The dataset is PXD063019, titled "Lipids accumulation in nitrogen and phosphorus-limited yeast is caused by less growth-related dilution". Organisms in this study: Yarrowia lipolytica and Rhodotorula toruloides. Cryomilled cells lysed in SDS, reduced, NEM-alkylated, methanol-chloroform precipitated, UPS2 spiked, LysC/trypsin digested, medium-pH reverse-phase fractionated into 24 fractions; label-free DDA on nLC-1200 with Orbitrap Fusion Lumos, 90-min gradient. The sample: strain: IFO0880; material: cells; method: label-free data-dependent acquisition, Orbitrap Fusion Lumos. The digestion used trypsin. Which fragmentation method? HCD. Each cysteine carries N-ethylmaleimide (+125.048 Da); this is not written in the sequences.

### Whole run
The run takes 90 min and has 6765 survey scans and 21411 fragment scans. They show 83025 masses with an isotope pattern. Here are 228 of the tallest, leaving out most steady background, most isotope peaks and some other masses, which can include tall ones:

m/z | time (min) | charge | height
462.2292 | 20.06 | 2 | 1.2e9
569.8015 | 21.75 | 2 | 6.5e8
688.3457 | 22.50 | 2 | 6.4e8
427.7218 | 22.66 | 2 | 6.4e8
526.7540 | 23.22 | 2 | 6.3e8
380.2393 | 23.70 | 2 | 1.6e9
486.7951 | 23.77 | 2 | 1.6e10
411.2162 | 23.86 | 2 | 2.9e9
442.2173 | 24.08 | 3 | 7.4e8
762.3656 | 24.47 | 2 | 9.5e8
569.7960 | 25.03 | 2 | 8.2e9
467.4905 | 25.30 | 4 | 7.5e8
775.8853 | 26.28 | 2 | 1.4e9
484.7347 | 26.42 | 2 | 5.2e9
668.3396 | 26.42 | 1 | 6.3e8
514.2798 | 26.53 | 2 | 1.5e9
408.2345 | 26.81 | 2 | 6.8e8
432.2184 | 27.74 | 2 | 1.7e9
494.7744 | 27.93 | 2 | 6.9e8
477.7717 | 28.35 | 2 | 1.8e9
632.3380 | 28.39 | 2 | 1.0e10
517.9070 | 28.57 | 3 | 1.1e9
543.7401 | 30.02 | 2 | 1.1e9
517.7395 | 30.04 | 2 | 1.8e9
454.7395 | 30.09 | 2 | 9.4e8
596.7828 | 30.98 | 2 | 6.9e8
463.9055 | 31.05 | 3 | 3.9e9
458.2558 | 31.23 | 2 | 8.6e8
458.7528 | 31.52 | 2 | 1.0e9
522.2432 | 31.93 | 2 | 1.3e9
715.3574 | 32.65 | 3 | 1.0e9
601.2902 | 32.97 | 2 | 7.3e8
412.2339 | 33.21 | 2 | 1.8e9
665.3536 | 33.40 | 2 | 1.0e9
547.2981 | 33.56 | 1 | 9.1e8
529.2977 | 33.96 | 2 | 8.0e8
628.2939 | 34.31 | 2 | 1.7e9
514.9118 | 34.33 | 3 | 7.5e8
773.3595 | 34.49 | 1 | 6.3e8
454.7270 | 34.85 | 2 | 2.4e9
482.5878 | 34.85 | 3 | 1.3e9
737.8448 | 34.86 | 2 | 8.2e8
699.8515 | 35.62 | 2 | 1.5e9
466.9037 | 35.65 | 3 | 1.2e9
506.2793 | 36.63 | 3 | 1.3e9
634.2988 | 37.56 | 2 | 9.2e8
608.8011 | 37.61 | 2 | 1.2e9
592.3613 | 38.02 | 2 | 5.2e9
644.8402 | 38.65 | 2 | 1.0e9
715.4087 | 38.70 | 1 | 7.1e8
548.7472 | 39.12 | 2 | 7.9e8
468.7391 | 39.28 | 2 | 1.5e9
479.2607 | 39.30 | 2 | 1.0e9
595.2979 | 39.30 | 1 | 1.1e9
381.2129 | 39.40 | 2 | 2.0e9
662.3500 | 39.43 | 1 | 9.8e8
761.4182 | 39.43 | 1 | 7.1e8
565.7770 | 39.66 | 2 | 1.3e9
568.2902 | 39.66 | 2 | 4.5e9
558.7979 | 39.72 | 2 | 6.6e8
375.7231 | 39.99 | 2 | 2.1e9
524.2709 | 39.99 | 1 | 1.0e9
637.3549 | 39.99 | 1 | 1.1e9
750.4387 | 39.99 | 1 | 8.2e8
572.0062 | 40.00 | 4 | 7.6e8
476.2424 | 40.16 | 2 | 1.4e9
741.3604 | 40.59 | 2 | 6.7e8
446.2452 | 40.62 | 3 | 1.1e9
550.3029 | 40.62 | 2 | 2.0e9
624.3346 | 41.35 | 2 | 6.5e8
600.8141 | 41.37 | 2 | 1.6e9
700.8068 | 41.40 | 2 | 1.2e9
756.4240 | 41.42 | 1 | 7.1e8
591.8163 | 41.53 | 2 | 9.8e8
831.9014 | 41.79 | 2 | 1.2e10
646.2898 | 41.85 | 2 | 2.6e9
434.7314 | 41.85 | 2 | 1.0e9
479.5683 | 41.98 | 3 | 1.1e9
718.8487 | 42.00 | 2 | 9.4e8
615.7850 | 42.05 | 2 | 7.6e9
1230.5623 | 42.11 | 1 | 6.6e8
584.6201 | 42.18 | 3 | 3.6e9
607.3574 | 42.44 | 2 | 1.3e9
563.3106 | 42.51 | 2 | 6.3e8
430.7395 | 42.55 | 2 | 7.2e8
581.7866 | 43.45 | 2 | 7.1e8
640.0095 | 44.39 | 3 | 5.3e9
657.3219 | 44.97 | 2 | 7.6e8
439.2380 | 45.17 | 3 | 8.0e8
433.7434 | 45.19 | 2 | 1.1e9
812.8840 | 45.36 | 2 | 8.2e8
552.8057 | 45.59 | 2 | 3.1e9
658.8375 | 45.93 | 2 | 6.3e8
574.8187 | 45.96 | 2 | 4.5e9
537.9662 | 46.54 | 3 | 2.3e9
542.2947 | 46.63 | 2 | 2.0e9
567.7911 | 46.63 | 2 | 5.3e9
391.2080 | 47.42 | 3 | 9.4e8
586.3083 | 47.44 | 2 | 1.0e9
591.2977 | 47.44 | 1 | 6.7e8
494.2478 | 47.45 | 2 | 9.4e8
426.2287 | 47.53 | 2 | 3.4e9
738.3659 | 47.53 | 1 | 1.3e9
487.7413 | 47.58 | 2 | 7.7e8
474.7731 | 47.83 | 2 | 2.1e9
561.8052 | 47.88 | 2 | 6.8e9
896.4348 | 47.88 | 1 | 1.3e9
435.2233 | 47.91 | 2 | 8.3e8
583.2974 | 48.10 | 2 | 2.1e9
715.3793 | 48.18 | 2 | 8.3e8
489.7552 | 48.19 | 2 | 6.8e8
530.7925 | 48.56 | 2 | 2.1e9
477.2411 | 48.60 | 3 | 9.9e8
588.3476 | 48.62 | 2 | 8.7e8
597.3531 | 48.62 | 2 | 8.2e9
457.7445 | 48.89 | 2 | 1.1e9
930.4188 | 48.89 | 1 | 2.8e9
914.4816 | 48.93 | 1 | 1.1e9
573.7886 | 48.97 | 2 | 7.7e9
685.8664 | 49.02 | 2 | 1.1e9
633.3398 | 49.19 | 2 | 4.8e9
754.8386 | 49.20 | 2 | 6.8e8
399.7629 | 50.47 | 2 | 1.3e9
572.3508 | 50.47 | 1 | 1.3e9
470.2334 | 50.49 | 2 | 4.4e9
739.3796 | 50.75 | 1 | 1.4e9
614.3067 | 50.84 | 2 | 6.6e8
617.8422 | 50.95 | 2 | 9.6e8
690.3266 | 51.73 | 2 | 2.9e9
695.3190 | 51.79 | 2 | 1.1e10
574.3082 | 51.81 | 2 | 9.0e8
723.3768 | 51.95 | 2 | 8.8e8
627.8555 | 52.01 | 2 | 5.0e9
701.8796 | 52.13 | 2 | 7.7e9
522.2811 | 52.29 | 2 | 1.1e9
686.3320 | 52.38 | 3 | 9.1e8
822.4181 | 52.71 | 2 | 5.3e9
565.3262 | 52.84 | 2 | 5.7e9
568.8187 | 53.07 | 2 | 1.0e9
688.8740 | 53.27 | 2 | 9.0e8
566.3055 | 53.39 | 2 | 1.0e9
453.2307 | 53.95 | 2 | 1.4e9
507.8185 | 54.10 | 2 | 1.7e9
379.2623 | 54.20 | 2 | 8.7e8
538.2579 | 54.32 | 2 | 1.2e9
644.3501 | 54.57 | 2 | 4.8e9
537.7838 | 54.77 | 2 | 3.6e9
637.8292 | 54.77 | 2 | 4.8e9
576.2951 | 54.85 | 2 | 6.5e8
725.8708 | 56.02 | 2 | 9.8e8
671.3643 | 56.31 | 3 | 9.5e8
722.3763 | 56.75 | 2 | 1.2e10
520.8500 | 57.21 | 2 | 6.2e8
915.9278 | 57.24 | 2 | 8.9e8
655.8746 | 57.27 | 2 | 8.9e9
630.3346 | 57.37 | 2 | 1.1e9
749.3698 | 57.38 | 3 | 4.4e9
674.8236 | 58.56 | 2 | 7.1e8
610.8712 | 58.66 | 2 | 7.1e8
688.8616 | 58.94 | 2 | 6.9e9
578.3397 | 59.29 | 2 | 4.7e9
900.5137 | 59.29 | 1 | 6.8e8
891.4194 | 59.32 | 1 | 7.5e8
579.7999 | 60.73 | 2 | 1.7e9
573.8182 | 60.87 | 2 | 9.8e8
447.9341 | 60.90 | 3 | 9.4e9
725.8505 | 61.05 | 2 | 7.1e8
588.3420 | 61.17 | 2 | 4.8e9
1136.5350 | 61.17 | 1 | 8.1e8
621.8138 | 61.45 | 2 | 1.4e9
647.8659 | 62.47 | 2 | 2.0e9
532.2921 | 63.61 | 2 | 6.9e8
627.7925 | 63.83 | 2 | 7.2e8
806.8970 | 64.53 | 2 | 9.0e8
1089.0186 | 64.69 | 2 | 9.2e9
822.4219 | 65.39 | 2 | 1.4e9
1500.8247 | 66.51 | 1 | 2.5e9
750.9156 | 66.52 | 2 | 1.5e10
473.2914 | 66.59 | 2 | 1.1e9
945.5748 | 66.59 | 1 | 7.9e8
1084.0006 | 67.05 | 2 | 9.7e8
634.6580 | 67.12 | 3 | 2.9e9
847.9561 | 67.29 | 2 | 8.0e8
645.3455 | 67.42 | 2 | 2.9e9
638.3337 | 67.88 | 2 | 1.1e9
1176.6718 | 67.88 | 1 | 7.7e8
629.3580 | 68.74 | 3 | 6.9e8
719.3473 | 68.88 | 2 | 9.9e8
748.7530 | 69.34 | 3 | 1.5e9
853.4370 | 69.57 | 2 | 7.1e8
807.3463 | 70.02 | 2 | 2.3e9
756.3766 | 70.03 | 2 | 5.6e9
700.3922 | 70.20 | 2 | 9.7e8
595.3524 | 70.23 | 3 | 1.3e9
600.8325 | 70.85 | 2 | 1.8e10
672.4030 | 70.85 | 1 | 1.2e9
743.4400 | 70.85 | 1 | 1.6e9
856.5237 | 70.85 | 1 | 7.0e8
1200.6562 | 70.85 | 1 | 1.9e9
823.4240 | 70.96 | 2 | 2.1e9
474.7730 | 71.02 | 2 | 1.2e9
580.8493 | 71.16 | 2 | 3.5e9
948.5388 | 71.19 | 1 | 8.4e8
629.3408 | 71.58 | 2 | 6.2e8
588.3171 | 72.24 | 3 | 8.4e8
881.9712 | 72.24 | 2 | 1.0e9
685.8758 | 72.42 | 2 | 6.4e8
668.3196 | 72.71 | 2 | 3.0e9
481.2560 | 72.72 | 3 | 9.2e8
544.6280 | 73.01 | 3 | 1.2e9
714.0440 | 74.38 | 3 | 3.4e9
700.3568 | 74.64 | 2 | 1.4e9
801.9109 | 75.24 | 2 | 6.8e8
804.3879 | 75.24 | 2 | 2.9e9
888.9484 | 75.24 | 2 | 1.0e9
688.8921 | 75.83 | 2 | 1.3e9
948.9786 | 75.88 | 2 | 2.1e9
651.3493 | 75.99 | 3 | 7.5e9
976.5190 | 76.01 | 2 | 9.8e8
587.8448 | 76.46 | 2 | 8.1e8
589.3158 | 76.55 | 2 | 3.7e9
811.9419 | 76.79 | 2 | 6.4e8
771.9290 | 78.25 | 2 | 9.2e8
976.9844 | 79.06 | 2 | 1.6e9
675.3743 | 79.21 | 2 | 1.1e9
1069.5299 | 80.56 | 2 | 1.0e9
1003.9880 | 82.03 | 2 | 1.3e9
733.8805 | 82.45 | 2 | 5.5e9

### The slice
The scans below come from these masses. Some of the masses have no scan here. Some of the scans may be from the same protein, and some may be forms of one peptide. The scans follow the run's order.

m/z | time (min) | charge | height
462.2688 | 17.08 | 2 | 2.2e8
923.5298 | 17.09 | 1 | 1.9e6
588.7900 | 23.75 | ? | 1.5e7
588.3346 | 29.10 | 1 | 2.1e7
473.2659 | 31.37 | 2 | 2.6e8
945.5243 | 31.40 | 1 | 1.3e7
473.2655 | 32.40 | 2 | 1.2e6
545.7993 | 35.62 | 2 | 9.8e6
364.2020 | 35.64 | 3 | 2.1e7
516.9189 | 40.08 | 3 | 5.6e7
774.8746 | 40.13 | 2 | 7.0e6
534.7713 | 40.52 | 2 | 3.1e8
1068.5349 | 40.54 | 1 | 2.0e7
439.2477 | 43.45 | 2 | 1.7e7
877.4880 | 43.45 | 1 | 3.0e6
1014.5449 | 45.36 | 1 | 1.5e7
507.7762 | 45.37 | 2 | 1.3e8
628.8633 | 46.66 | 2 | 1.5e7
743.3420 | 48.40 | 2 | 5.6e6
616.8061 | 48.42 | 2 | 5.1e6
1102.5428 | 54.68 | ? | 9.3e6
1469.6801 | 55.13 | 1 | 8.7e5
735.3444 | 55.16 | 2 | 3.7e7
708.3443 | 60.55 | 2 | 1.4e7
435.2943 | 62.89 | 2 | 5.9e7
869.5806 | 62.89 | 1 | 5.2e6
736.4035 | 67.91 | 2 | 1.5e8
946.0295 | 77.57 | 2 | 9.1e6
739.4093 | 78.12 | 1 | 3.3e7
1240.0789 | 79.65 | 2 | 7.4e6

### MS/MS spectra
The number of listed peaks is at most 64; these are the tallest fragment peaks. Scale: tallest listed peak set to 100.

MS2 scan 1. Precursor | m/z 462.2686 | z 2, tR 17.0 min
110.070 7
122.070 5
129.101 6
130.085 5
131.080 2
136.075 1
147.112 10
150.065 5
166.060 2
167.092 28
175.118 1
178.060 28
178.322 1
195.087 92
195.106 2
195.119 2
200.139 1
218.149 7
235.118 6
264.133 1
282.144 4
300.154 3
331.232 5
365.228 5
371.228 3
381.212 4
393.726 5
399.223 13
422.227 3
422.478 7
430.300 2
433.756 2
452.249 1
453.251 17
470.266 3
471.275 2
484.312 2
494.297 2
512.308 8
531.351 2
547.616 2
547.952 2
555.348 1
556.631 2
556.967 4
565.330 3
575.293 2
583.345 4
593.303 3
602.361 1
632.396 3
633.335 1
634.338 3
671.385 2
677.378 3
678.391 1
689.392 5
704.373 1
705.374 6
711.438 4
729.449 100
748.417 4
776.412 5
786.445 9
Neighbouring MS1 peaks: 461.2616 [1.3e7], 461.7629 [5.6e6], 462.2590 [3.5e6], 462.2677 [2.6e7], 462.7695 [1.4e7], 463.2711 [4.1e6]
Candidate: GHPTTVIAK [0.99]
Protein: 60S ribosomal protein L36 (FGENESH: predicted gene_11.77, A0A061B474)
Fragment assignments: 110.070 [imm(H)]; 129.101 [y1-H2O+]; 130.085 [y1-NH3+]; 147.112 [y1+]; 167.092 [a2+]; 195.087 [b2+]; 200.139 [y2-H2O+]; 218.149 [y2+]; 235.118 [HP internal]; 282.144 [PTT-H2O internal]; 300.154 [PTT internal]; 331.232 [y3+]; 365.228 [y7++]; 399.223 [PTTV internal]; 430.300 [y4+]; 433.756 [y8++]; 512.308 [PTTVI internal]; 531.351 [y5+]; 575.293 [b6-H2O+]; 583.345 [PTTVIA internal]; 593.303 [b6+]; 632.396 [y6+]; 711.438 [y7-H2O+]; 729.449 [y7+]

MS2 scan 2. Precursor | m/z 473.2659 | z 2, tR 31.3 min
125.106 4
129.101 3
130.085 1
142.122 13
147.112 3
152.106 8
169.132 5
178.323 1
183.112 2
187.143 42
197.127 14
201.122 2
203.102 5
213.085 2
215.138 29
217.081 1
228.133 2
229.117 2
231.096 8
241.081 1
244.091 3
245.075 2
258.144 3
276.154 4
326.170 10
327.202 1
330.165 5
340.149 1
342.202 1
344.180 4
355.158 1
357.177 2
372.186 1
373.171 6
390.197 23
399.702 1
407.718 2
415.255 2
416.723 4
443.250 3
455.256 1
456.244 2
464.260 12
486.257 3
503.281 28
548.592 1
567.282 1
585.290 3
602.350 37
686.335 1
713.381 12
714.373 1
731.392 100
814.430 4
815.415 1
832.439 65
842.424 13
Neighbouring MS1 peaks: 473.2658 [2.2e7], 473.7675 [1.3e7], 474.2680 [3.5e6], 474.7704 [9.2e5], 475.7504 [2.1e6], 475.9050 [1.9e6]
Candidate: LTEVINEK [0.99]
Protein: Glycerol-3-phosphate dehydrogenase [NAD(+)] (FGENESH: predicted gene_2.221, A0A0K3CDD5)
Fragment assignments: 129.101 [y1-H2O+]; 130.085 [y1-NH3+]; 147.112 [y1+]; 187.143 [a2+]; 197.127 [b2-H2O+]; 201.122 [EV-CO internal]; 203.102 [TE-CO internal]; 213.085 [TE-H2O internal]; 215.138 [b2+]; 228.133 [IN internal]; 229.117 [EV internal]; 231.096 [TE internal]; 244.091 [NE internal]; 258.144 [y2-H2O+]; 276.154 [y2+]; 326.170 [b3-H2O+]; 327.202 [VIN internal]; 330.165 [TEV internal]; 342.202 [EVI internal]; 344.180 [b3+]; 357.177 [INE internal]; 372.186 [y3-H2O+]; 373.171 [y3-NH3+]; 390.197 [y3+]; 407.718 [y7-H2O++]; 415.255 [a4+]; 416.723 [y7++]; 443.250 [b4+]; 456.244 [EVIN internal]; 464.260 [parent-H2O++]; 486.257 [y4-NH3+]; 503.281 [y4+]; 602.350 [y5+]; 713.381 [y6-H2O+]; 731.392 [y6+]; 814.430 [y7-H2O+]; 815.415 [y7-NH3+]; 832.439 [y7+]

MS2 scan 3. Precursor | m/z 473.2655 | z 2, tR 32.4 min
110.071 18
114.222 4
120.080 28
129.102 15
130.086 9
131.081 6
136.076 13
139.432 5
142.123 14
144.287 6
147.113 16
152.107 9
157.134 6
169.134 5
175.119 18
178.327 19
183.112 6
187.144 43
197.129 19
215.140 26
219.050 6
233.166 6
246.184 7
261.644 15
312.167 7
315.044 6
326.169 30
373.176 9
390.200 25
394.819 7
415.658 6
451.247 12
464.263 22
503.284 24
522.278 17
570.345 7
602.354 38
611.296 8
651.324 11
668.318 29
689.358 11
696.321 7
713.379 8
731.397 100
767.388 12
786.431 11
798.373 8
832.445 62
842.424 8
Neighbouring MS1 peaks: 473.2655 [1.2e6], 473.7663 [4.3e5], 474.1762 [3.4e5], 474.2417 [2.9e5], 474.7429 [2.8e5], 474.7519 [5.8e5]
The same precursor as scan 2. Recurring here: that scan's b2+, y1+, y3+, y4+, y5+, y6+ and y7+.
Candidate: LTEVINEK [0.99]
Protein: Glycerol-3-phosphate dehydrogenase [NAD(+)] (FGENESH: predicted gene_2.221, A0A0K3CDD5)
Fragment assignments: 129.102 [y1-H2O+]; 130.086 [y1-NH3+]; 147.113 [y1+]; 187.144 [a2+]; 197.129 [b2-H2O+]; 215.140 [b2+]; 326.169 [b3-H2O+]; 373.176 [y3-NH3+]; 390.200 [y3+]; 464.263 [parent-H2O++]; 503.284 [y4+]; 602.354 [y5+]; 713.379 [y6-H2O+]; 731.397 [y6+]; 832.445 [y7+]

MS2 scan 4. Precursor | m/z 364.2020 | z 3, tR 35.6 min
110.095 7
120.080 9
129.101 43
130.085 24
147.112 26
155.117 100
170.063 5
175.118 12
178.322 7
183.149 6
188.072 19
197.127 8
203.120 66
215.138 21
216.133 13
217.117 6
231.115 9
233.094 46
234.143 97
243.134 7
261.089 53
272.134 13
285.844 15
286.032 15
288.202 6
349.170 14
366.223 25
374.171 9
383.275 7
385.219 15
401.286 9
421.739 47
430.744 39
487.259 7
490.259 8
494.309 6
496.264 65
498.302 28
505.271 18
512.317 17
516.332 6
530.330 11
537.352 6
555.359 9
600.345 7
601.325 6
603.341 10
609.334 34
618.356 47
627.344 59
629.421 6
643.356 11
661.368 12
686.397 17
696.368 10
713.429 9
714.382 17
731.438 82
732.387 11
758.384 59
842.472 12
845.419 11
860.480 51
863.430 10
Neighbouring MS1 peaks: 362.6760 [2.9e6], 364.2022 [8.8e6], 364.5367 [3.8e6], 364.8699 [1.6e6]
Candidate: VMELIRN(deam)SK [0.99]
Protein: 60S ribosomal protein L36 (FGENESH: predicted gene_11.77, A0A061B474)
Fragment assignments: 129.101 [y1-H2O+]; 130.085 [y1-NH3+]; 147.112 [y1+]; 203.120 [a2+]; 215.138 [EL-CO internal]; 216.133 [y2-H2O+]; 217.117 [y2-NH3+]; 231.115 [b2+]; 233.094 [ME-CO internal]; 234.143 [y2+]; 243.134 [EL internal]; 261.089 [ME internal]; 272.134 [RN(deam) internal]; 349.170 [y3+]; 366.223 [y6++]; 374.171 [MEL internal]; 383.275 [LIR internal]; 385.219 [IRN(deam) internal]; 421.739 [y7-H2O++]; 430.744 [y7++]; 487.259 [y4-H2O+]; 496.264 [y8++]; 498.302 [LIRN(deam) internal]; 505.271 [y4+]; 512.317 [ELIR internal]; 600.345 [y5-H2O+]; 601.325 [y5-NH3+]; 618.356 [y5+]; 713.429 [y6-H2O+]; 731.438 [y6+]; 842.472 [y7-H2O+]; 860.480 [y7+]

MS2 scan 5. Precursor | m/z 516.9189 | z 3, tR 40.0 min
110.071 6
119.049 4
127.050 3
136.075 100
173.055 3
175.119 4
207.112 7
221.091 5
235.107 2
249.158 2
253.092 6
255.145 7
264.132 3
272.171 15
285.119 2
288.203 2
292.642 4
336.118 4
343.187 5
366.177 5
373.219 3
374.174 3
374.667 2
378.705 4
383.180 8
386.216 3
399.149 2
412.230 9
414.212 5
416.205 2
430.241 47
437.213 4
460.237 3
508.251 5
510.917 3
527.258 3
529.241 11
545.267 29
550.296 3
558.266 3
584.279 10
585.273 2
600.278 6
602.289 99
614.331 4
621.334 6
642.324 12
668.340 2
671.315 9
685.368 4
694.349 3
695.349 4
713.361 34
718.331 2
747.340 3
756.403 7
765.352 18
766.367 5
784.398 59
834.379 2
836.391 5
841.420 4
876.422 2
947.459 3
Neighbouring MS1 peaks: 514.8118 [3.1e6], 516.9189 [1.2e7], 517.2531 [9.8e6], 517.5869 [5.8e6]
Candidate: YIHDLAAYGDGTPR [0.99]
Protein: Peptide hydrolase (FGENESH: predicted gene_2.477, A0A0K3C9W7)
Fragment assignments: 110.071 [imm(H)]; 136.075 [imm(Y)]; 173.055 [GD internal]; 175.119 [y1+]; 207.112 [y4-NH3++]; 221.091 [YG internal]; 235.107 [AY internal]; 249.158 [a2+]; 253.092 [HD internal]; 255.145 [y2-NH3+]; 264.132 [y5-H2O++]; 272.171 [y2+]; 292.642 [y6-H2O++]; 336.118 [YGD internal]; 366.177 [IHD internal]; 373.219 [y3+]; 374.174 [y7-H2O++]; 374.667 [y7-NH3++]; 383.180 [y7++]; 386.216 [a3+]; 412.230 [y4-H2O+]; 414.212 [b3+]; 430.241 [y4+]; 437.213 [HDLA internal]; 510.917 [parent-H2O+++]; 527.258 [y5-H2O+]; 529.241 [b4+]; 545.267 [y5+]; 584.279 [y6-H2O+]; 602.289 [y6+]; 614.331 [a5+]; 642.324 [b5+]; 685.368 [a6+]; 695.349 [b6-H2O+]; 713.361 [b6+]; 747.340 [y7-H2O+]; 756.403 [a7+]; 765.352 [y7+]; 784.398 [b7+]; 836.391 [y8+]; 947.459 [b8+]

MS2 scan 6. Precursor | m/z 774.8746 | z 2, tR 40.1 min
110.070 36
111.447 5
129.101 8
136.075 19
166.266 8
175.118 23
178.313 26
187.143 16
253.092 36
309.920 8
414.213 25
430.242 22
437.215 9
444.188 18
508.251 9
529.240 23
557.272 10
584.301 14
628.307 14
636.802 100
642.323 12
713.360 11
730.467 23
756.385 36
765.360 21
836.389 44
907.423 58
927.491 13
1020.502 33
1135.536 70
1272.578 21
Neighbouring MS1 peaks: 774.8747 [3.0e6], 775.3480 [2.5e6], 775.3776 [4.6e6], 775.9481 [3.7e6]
Same neutral mass as scan 5, at another charge and at about the same time. The peaks in common include scan 5's b3+, b4+, b5+, b6+, y1+, y4+ and y8+.
Candidate: YIHDLAAYGDGTPR [0.99]
Protein: Peptide hydrolase (FGENESH: predicted gene_2.477, A0A0K3C9W7)
Fragment assignments: 110.070 [imm(H)]; 136.075 [imm(Y)]; 175.118 [y1+]; 253.092 [HD internal]; 414.213 [b3+]; 430.242 [y4+]; 437.215 [HDLA internal]; 529.240 [b4+]; 636.802 [y12++]; 642.323 [b5+]; 713.360 [b6+]; 836.389 [y8+]; 907.423 [y9+]; 1020.502 [y10+]; 1135.536 [y11+]

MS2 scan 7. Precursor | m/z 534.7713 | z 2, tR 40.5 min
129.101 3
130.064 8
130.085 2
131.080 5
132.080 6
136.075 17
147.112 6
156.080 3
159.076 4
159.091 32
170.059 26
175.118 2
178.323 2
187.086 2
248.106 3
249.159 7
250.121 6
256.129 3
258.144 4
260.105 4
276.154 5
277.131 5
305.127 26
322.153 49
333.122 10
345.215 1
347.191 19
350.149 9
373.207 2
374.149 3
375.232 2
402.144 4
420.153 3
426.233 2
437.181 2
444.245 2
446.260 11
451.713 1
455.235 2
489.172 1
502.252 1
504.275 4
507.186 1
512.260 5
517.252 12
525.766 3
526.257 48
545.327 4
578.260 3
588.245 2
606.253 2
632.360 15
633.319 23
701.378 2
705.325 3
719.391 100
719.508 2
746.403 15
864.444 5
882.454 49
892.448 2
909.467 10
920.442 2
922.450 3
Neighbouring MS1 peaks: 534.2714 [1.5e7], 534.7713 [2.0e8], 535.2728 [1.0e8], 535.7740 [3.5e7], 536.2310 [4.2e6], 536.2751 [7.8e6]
Candidate: WYSSVVAEK [0.99]
Protein: Short/branched chain specific acyl-CoA dehydrogenase, mitochondrial (RHTO0S_08e00650g, A0A061B1K7)
Fragment assignments: 129.101 [y1-H2O+]; 130.085 [y1-NH3+]; 136.075 [imm(Y)]; 147.112 [y1+]; 159.091 [imm(W)]; 258.144 [y2-H2O+]; 276.154 [y2+]; 322.153 [a2+]; 347.191 [y3+]; 350.149 [b2+]; 373.207 [SSVV internal]; 437.181 [b3+]; 446.260 [y4+]; 525.766 [parent-H2O++]; 526.257 [parent-NH3++]; 545.327 [y5+]; 632.360 [y6+]; 701.378 [y7-H2O+]; 719.391 [y7+]; 864.444 [y8-H2O+]; 882.454 [y8+]

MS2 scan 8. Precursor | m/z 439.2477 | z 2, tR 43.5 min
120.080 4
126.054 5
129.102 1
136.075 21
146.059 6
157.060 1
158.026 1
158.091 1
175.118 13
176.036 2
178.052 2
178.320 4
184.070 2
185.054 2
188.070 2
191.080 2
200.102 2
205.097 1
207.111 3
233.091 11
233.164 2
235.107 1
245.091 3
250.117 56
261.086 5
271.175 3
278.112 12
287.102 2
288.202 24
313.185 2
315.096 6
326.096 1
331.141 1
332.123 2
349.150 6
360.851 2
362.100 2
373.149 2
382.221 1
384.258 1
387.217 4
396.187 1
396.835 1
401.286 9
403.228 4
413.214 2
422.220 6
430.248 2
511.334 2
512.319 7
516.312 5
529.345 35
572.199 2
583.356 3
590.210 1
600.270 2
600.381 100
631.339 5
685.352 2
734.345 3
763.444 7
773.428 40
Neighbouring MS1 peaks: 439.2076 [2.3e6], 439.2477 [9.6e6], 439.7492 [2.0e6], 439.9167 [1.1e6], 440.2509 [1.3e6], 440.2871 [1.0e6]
Candidate: NYAQLLR [0.99]
Protein: MIF4G/MA4 domain-containing protein (FGENESH: predicted gene_1.313, A0A0K3C716)
Fragment assignments: 136.075 [imm(Y)]; 158.091 [y1-NH3+]; 175.118 [y1+]; 200.102 [AQ internal]; 207.111 [YA-CO internal]; 235.107 [YA internal]; 250.117 [a2+]; 261.086 [b2-NH3+]; 271.175 [y2-NH3+]; 278.112 [b2+]; 288.202 [y2+]; 313.185 [AQL internal]; 331.141 [b3-H2O+]; 332.123 [b3-NH3+]; 349.150 [b3+]; 382.221 [y6++]; 384.258 [y3-NH3+]; 401.286 [y3+]; 511.334 [y4-H2O+]; 512.319 [y4-NH3+]; 529.345 [y4+]; 583.356 [y5-NH3+]; 600.381 [y5+]; 763.444 [y6+]

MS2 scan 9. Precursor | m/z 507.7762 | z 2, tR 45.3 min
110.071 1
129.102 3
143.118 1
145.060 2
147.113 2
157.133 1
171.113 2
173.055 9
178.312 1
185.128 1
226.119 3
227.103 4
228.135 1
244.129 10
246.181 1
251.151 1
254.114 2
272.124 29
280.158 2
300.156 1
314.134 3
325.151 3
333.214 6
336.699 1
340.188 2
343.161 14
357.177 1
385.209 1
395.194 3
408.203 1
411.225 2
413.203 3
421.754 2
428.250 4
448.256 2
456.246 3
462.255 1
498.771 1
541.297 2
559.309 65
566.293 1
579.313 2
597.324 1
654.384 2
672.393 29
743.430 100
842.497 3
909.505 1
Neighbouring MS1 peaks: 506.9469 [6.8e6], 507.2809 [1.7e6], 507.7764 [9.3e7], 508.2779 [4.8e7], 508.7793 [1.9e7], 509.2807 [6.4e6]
Candidate: DGVALPESVK [0.99]
Protein: Uncharacterized protein (FGENESH: predicted gene_9.468, A0A0K3CQ01)
Fragment assignments: 129.102 [y1-H2O+]; 143.118 [VA-CO internal]; 145.060 [a2+]; 147.113 [y1+]; 157.133 [AL-CO internal]; 171.113 [VA internal]; 173.055 [b2+]; 185.128 [AL internal]; 227.103 [PE internal]; 228.135 [GVA internal]; 244.129 [a3+]; 246.181 [y2+]; 254.114 [b3-H2O+]; 272.124 [b3+]; 280.158 [y5++]; 314.134 [PES internal]; 325.151 [b4-H2O+]; 333.214 [y3+]; 336.699 [y6++]; 340.188 [LPE internal]; 343.161 [b4+]; 411.225 [ALPE internal]; 413.203 [PESV internal]; 421.754 [y8++]; 428.250 [a5+]; 456.246 [b5+]; 462.255 [y4+]; 498.771 [parent-H2O++]; 541.297 [y5-H2O+]; 559.309 [y5+]; 654.384 [y6-H2O+]; 672.393 [y6+]; 743.430 [y7+]; 842.497 [y8+]

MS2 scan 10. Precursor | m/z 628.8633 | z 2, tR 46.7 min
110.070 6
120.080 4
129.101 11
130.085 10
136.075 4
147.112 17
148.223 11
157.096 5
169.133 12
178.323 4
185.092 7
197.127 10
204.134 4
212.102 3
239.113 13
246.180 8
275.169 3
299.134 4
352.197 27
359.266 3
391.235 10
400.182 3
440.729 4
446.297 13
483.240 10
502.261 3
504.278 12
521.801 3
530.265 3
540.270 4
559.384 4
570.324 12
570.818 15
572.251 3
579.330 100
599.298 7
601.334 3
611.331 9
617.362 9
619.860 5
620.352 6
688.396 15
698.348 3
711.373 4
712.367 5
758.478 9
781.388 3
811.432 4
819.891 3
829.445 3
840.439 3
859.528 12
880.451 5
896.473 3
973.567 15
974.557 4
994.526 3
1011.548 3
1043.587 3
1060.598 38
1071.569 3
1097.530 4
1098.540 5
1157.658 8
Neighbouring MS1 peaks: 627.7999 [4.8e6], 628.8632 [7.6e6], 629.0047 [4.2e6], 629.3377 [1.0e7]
Candidate: VPSNTQAISLVK [0.99]
Protein: Glycerol-3-phosphate dehydrogenase [NAD(+)] (FGENESH: predicted gene_2.221, A0A0K3CDD5)
Fragment assignments: 129.101 [y1-H2O+]; 130.085 [y1-NH3+]; 147.112 [y1+]; 157.096 [PS-CO internal]; 169.133 [a2+]; 185.092 [PS internal]; 197.127 [b2+]; 246.180 [y2+]; 299.134 [PSN internal]; 359.266 [y3+]; 400.182 [PSNT internal]; 446.297 [y4+]; 521.801 [y10-H2O++]; 559.384 [y5+]; 570.324 [y11-H2O++]; 570.818 [y11-NH3++]; 579.330 [y11++]; 619.860 [parent-H2O++]; 620.352 [parent-NH3++]; 698.348 [b7+]; 758.478 [y7+]; 811.432 [b8+]; 859.528 [y8+]; 880.451 [b9-H2O+]; 973.567 [y9+]; 994.526 [b10-NH3+]; 1011.548 [b10+]; 1043.587 [y10-NH3+]; 1060.598 [y10+]; 1157.658 [y11+]

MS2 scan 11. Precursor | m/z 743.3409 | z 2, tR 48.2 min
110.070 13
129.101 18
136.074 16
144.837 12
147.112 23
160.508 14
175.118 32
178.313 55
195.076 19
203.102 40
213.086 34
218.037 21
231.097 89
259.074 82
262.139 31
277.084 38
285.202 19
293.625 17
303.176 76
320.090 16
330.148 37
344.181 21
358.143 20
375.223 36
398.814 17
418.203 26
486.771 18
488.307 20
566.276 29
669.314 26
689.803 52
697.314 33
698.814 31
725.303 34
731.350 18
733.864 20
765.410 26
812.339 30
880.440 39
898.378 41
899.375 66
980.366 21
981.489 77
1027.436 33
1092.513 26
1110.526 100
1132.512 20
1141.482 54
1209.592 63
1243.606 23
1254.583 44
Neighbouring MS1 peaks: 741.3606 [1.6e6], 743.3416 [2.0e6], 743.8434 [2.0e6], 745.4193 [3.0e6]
Candidate: EM(ox)VETDNYLLDK [0.99]
Protein: Peptide hydrolase (FGENESH: predicted gene_2.477, A0A0K3C9W7)
Fragment assignments: 129.101 [y1-H2O+]; 136.074 [imm(Y)]; 147.112 [y1+]; 213.086 [b2-CH4SO+]; 259.074 [b2-H2O+]; 262.139 [y2+]; 277.084 [b2+]; 358.143 [b3-H2O+]; 375.223 [y3+]; 488.307 [y4+]; 765.410 [y6+]; 880.440 [y7+]; 980.366 [b8-H2O+]; 981.489 [y8+]; 1092.513 [y9-H2O+]; 1110.526 [y9+]; 1209.592 [y10+]

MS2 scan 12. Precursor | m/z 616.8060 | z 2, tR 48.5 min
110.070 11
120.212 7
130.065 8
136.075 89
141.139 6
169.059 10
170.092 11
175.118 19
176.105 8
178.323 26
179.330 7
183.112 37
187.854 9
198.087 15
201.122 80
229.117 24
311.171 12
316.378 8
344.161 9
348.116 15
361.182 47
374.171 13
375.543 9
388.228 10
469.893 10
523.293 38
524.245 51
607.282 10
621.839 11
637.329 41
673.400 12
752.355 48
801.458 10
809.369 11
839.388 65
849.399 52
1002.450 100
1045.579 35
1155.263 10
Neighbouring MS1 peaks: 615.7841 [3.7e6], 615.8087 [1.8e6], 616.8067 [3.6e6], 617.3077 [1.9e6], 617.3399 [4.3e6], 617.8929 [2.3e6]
Candidate: no confident match
Some peaks fit a peptide that may have been co-isolated: EVYSDLYGER (2+, m/z 615.78): 175.118 [y1+]; 229.117 [b2+]; 361.182 [y3+]; 524.245 [y4+]; 637.329 [y5+]; 752.355 [y6+]; 839.388 [y7+]; 1002.450 [y8+]

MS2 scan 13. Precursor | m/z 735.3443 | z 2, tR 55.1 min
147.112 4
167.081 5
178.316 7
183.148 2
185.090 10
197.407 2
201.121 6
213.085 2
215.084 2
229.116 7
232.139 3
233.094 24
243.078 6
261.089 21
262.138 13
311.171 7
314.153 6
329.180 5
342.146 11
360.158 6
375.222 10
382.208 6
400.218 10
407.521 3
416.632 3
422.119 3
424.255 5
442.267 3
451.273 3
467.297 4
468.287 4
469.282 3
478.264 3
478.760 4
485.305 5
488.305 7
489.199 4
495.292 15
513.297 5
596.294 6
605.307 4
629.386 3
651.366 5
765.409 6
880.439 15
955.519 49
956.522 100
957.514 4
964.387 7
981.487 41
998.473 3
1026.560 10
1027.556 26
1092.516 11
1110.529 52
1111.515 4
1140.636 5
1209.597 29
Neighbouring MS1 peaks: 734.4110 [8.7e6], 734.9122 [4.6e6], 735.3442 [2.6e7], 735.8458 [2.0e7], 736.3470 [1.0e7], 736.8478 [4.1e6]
Compared with scan 11, the neutral mass is about 15.99 Da lighter. Shared peaks include scan 11's y2+, y3+, y4+, y6+, y7+, y8+, y9+ and y10+. Shifted by that mass: that scan's b2+ to 261.089.
Candidate: EMVETDNYLLDK [0.99]
Protein: Peptide hydrolase (FGENESH: predicted gene_2.477, A0A0K3C9W7)
Fragment assignments: 147.112 [y1+]; 201.121 [VE-CO internal]; 229.116 [VE internal]; 233.094 [a2+]; 243.078 [b2-H2O+]; 261.089 [b2+]; 262.138 [y2+]; 342.146 [b3-H2O+]; 360.158 [b3+]; 375.222 [y3+]; 488.305 [y4+]; 489.199 [b4+]; 596.294 [y10-H2O++]; 605.307 [y10++]; 651.366 [y5+]; 765.409 [y6+]; 880.439 [y7+]; 981.487 [y8+]; 1092.516 [y9-H2O+]; 1110.529 [y9+]; 1209.597 [y10+]
Probably mixed in: LGGTLAPETSPVIGR (2+, m/z 734.41): 232.139 [y2+]; 329.180 [b4+]; 442.267 [b5+]; 513.297 [b6+]; 955.519 [y9+]; 1026.560 [y10+]

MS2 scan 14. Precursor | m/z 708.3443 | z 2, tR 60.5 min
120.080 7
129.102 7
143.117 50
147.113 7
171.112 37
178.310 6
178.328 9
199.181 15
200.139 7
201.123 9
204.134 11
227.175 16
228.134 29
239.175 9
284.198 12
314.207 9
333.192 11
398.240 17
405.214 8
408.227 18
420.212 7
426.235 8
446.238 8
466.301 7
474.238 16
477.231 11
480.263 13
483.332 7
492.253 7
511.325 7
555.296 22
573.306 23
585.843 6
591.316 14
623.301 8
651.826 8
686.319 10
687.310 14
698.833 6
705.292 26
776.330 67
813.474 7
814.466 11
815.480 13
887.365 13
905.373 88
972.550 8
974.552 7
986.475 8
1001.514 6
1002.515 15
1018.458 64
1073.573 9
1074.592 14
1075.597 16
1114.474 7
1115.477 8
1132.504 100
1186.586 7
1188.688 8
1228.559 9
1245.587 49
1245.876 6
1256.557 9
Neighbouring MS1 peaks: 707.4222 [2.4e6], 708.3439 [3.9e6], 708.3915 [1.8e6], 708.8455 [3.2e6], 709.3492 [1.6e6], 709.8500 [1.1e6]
Candidate: AVINLEACGTDGK [0.99]
Protein: Peptide hydrolase (FGENESH: predicted gene_2.477, A0A0K3C9W7)
Fragment assignments: 129.102 [y1-H2O+]; 143.117 [a2+]; 147.113 [y1+]; 171.112 [b2+]; 200.139 [IN-CO internal]; 204.134 [y2+]; 228.134 [IN internal]; 284.198 [b3+]; 398.240 [b4+]; 420.212 [y4+]; 477.231 [y5+]; 483.332 [a5+]; 511.325 [b5+]; 623.301 [y11++]; 705.292 [y6+]; 776.330 [y7+]; 887.365 [y8-H2O+]; 905.373 [y8+]; 1018.458 [y9+]; 1114.474 [y10-H2O+]; 1115.477 [y10-NH3+]; 1132.504 [y10+]; 1228.559 [y11-NH3+]; 1245.587 [y11+]

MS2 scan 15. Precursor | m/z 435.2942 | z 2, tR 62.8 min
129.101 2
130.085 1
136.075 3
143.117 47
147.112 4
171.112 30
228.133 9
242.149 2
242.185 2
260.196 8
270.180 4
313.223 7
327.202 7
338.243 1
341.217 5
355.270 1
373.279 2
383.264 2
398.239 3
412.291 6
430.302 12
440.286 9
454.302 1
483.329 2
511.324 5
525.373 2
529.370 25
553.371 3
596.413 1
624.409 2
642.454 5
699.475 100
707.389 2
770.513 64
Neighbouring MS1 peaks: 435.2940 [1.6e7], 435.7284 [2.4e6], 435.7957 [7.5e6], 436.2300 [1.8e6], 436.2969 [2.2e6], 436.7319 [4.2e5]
Candidate: VAGIVGILK [0.99]
Protein: Uncharacterized protein (FGENESH: predicted gene_9.468, A0A0K3CQ01)
Fragment assignments: 129.101 [y1-H2O+]; 130.085 [y1-NH3+]; 143.117 [a2+]; 147.112 [y1+]; 171.112 [b2+]; 228.133 [b3+]; 242.149 [AGI internal]; 242.185 [y2-H2O+]; 260.196 [y2+]; 270.180 [GIV internal]; 313.223 [a4+]; 327.202 [GIVG internal]; 341.217 [b4+]; 355.270 [y3-H2O+]; 373.279 [y3+]; 383.264 [IVGI internal]; 412.291 [y4-H2O+]; 430.302 [y4+]; 440.286 [b5+]; 529.370 [y5+]; 642.454 [y6+]; 699.475 [y7+]; 770.513 [y8+]

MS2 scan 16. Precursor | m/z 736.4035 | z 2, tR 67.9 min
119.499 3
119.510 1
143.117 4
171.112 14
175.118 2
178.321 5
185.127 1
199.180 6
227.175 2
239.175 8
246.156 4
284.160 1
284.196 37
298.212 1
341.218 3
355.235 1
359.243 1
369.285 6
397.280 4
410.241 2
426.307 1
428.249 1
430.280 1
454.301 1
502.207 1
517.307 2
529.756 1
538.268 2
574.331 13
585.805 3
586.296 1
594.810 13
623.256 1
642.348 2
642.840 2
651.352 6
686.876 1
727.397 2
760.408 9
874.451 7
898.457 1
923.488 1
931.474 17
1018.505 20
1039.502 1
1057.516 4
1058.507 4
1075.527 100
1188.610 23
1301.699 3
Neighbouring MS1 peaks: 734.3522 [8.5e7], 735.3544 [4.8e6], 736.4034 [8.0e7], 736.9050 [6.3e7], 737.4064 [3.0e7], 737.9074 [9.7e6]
Candidate: VALIGSGNWGSAIAR [0.99]
Protein: Glycerol-3-phosphate dehydrogenase [NAD(+)] (FGENESH: predicted gene_2.221, A0A0K3CDD5)
Fragment assignments: 143.117 [a2+]; 171.112 [b2+]; 175.118 [y1+]; 185.127 [AL internal]; 199.180 [LI-CO internal]; 227.175 [LI internal]; 246.156 [y2+]; 284.196 [b3+]; 298.212 [ALI internal]; 355.235 [ALIG internal]; 359.243 [y3+]; 369.285 [a4+]; 397.280 [b4+]; 426.307 [a5+]; 430.280 [y4+]; 454.301 [b5+]; 517.307 [y5+]; 529.756 [y11-NH3++]; 538.268 [y11++]; 574.331 [y6+]; 585.805 [y12-H2O++]; 586.296 [y12-NH3++]; 594.810 [y12++]; 642.348 [y13-H2O++]; 642.840 [y13-NH3++]; 651.352 [y13++]; 686.876 [y14++]; 727.397 [parent-H2O++]; 760.408 [y7+]; 874.451 [y8+]; 931.474 [y9+]; 1018.505 [y10+]; 1057.516 [y11-H2O+]; 1058.507 [y11-NH3+]; 1075.527 [y11+]; 1188.610 [y12+]; 1301.699 [y13+]

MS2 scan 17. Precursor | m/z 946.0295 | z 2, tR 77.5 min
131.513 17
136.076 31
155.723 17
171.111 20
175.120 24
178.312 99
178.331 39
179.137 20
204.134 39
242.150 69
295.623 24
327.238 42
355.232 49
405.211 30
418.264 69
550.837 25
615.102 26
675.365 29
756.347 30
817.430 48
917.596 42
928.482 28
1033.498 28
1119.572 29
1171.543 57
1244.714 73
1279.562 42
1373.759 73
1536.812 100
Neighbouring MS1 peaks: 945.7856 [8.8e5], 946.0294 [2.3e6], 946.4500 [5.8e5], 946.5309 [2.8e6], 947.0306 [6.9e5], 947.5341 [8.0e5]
Candidate: IGAIYEGTSNIQLITIGK [0.90]
Protein: Short/branched chain specific acyl-CoA dehydrogenase, mitochondrial (RHTO0S_08e00650g, A0A061B1K7)
Fragment assignments: 136.076 [imm(Y)]; 171.111 [b2+]; 204.134 [y2+]; 242.150 [b3+]; 327.238 [a4+]; 355.232 [b4+]; 405.211 [GAIY internal]; 418.264 [y4+]; 1119.572 [b11+]; 1244.714 [y12+]; 1373.759 [y13+]; 1536.812 [y14+]

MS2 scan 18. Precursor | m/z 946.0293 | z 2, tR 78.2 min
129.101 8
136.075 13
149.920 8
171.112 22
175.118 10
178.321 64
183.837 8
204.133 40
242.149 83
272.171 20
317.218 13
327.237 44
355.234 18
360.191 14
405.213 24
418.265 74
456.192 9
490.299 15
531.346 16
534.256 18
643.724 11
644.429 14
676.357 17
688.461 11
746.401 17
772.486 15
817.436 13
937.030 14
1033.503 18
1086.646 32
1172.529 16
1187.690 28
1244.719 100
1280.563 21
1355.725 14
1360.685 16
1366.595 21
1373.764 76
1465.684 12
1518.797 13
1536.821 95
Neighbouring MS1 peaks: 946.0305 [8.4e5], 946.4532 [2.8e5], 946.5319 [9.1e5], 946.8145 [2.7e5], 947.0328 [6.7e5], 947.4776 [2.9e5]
Same precursor as scan 17. Recurring here: that scan's b2+, b3+, b4+, y2+, y4+, y12+, y13+ and y14+.
Candidate: IGAIYEGTSNIQLITIGK [0.99]
Protein: Short/branched chain specific acyl-CoA dehydrogenase, mitochondrial (RHTO0S_08e00650g, A0A061B1K7)
Fragment assignments: 129.101 [y1-H2O+]; 136.075 [imm(Y)]; 171.112 [b2+]; 204.133 [y2+]; 242.149 [b3+]; 317.218 [y3+]; 327.237 [a4+]; 355.234 [b4+]; 405.213 [GAIY internal]; 418.265 [y4+]; 531.346 [y5+]; 644.429 [y6+]; 772.486 [y7+]; 937.030 [parent-H2O++]; 1086.646 [y10+]; 1187.690 [y11+]; 1244.719 [y12+]; 1355.725 [y13-H2O+]; 1360.685 [b13+]; 1373.764 [y13+]; 1518.797 [y14-H2O+]; 1536.821 [y14+]

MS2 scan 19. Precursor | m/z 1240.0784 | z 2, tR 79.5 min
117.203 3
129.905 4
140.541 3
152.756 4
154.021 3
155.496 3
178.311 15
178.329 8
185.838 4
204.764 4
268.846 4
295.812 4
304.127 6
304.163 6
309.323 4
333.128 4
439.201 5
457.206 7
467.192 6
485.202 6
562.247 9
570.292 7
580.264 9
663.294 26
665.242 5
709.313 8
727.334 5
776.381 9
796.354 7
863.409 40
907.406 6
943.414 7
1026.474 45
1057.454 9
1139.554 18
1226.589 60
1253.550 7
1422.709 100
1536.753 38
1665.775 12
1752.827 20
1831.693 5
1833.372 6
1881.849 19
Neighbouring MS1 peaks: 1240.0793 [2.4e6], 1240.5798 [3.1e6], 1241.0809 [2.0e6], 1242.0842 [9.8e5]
Candidate: FSSYIESENPVSLYSLTEEER [0.99]
Protein: Short/branched chain specific acyl-CoA dehydrogenase, mitochondrial (RHTO0S_08e00650g, A0A061B1K7)
Fragment assignments: 304.127 [b3-H2O+]; 304.163 [y2+]; 457.206 [a4+]; 467.192 [b4-H2O+]; 485.202 [b4+]; 562.247 [y4+]; 663.294 [y5+]; 709.313 [b6-H2O+]; 727.334 [b6+]; 776.381 [y6+]; 796.354 [b7-H2O+]; 863.409 [y7+]; 943.414 [b8+]; 1026.474 [y8+]; 1057.454 [b9+]; 1139.554 [y9+]; 1226.589 [y10+]; 1253.550 [b11+]; 1422.709 [y12+]; 1536.753 [y13+]; 1665.775 [y14+]; 1752.827 [y15+]; 1881.849 [y16+]

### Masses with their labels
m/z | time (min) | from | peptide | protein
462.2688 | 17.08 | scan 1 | GHPTTVIAK | 60S ribosomal protein L36 (A0A061B474)
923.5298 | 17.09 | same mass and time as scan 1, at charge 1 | GHPTTVIAK | 60S ribosomal protein L36 (A0A061B474)
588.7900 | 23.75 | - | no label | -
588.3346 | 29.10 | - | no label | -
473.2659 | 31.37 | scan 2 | LTEVINEK | Glycerol-3-phosphate dehydrogenase [NAD(+)] (A0A0K3CDD5)
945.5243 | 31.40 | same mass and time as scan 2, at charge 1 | LTEVINEK | Glycerol-3-phosphate dehydrogenase [NAD(+)] (A0A0K3CDD5)
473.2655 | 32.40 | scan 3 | LTEVINEK | Glycerol-3-phosphate dehydrogenase [NAD(+)] (A0A0K3CDD5)
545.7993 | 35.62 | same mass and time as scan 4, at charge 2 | VMELIRN(deam)SK | 60S ribosomal protein L36 (A0A061B474)
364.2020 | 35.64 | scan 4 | VMELIRN(deam)SK | 60S ribosomal protein L36 (A0A061B474)
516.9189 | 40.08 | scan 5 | YIHDLAAYGDGTPR | Peptide hydrolase (A0A0K3C9W7)
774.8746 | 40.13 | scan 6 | YIHDLAAYGDGTPR | Peptide hydrolase (A0A0K3C9W7)
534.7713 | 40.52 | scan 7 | WYSSVVAEK | Short/branched chain specific acyl-CoA dehydrogenase, mitochondrial (A0A061B1K7)
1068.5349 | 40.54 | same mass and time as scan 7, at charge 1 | WYSSVVAEK | Short/branched chain specific acyl-CoA dehydrogenase, mitochondrial (A0A061B1K7)
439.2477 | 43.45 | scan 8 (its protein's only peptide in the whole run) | NYAQLLR | MIF4G/MA4 domain-containing protein (A0A0K3C716) (rests on one peptide)
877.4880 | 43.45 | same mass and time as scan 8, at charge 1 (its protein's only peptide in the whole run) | NYAQLLR | MIF4G/MA4 domain-containing protein (A0A0K3C716) (rests on one peptide)
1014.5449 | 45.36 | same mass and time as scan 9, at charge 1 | DGVALPESVK | Uncharacterized protein (A0A0K3CQ01)
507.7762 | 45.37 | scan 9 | DGVALPESVK | Uncharacterized protein (A0A0K3CQ01)
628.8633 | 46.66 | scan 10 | VPSNTQAISLVK | Glycerol-3-phosphate dehydrogenase [NAD(+)] (A0A0K3CDD5)
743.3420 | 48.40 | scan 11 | EM(ox)VETDNYLLDK | Peptide hydrolase (A0A0K3C9W7)
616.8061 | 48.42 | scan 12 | no label | -
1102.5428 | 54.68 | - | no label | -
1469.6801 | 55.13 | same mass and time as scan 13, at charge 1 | EMVETDNYLLDK | Peptide hydrolase (A0A0K3C9W7)
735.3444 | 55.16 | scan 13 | EMVETDNYLLDK | Peptide hydrolase (A0A0K3C9W7)
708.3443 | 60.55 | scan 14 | AVINLEACGTDGK | Peptide hydrolase (A0A0K3C9W7)
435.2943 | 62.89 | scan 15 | VAGIVGILK | Uncharacterized protein (A0A0K3CQ01)
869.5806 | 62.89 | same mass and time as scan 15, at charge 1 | VAGIVGILK | Uncharacterized protein (A0A0K3CQ01)
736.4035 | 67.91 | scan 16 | VALIGSGNWGSAIAR | Glycerol-3-phosphate dehydrogenase [NAD(+)] (A0A0K3CDD5)
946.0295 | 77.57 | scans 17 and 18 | IGAIYEGTSNIQLITIGK | Short/branched chain specific acyl-CoA dehydrogenase, mitochondrial (A0A061B1K7)
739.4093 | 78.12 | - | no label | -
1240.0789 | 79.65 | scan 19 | FSSYIESENPVSLYSLTEEER | Short/branched chain specific acyl-CoA dehydrogenase, mitochondrial (A0A061B1K7)

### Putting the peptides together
- Scans 1 and 4: 2 peptides of 60S ribosomal protein L36 (FGENESH: predicted gene_11.77, A0A061B474). These scans cover residues 14-22 and 57-65 of its 102 residues.
- Scans 2, 3, 10 and 16: 3 peptides of Glycerol-3-phosphate dehydrogenase [NAD(+)] (FGENESH: predicted gene_2.221, A0A0K3CDD5). These scans cover residues 14-28, 59-66 and 118-129 of its 351 residues.
- Scans 5, 6, 11, 13 and 14: 3 peptides of Peptide hydrolase (FGENESH: predicted gene_2.477, A0A0K3C9W7). These scans cover residues 104-117, 125-136 and 274-286 of its 1287 residues.
- Scans 7, 17, 18 and 19: 3 peptides of Short/branched chain specific acyl-CoA dehydrogenase, mitochondrial (RHTO0S_08e00650g, A0A061B1K7). These scans cover residues 28-48, 359-367 and 396-413 of its 420 residues.
- Scans 9 and 15: 2 peptides of Uncharacterized protein (FGENESH: predicted gene_9.468, A0A0K3CQ01). These scans cover residues 123-131 and 232-241 of its 298 residues.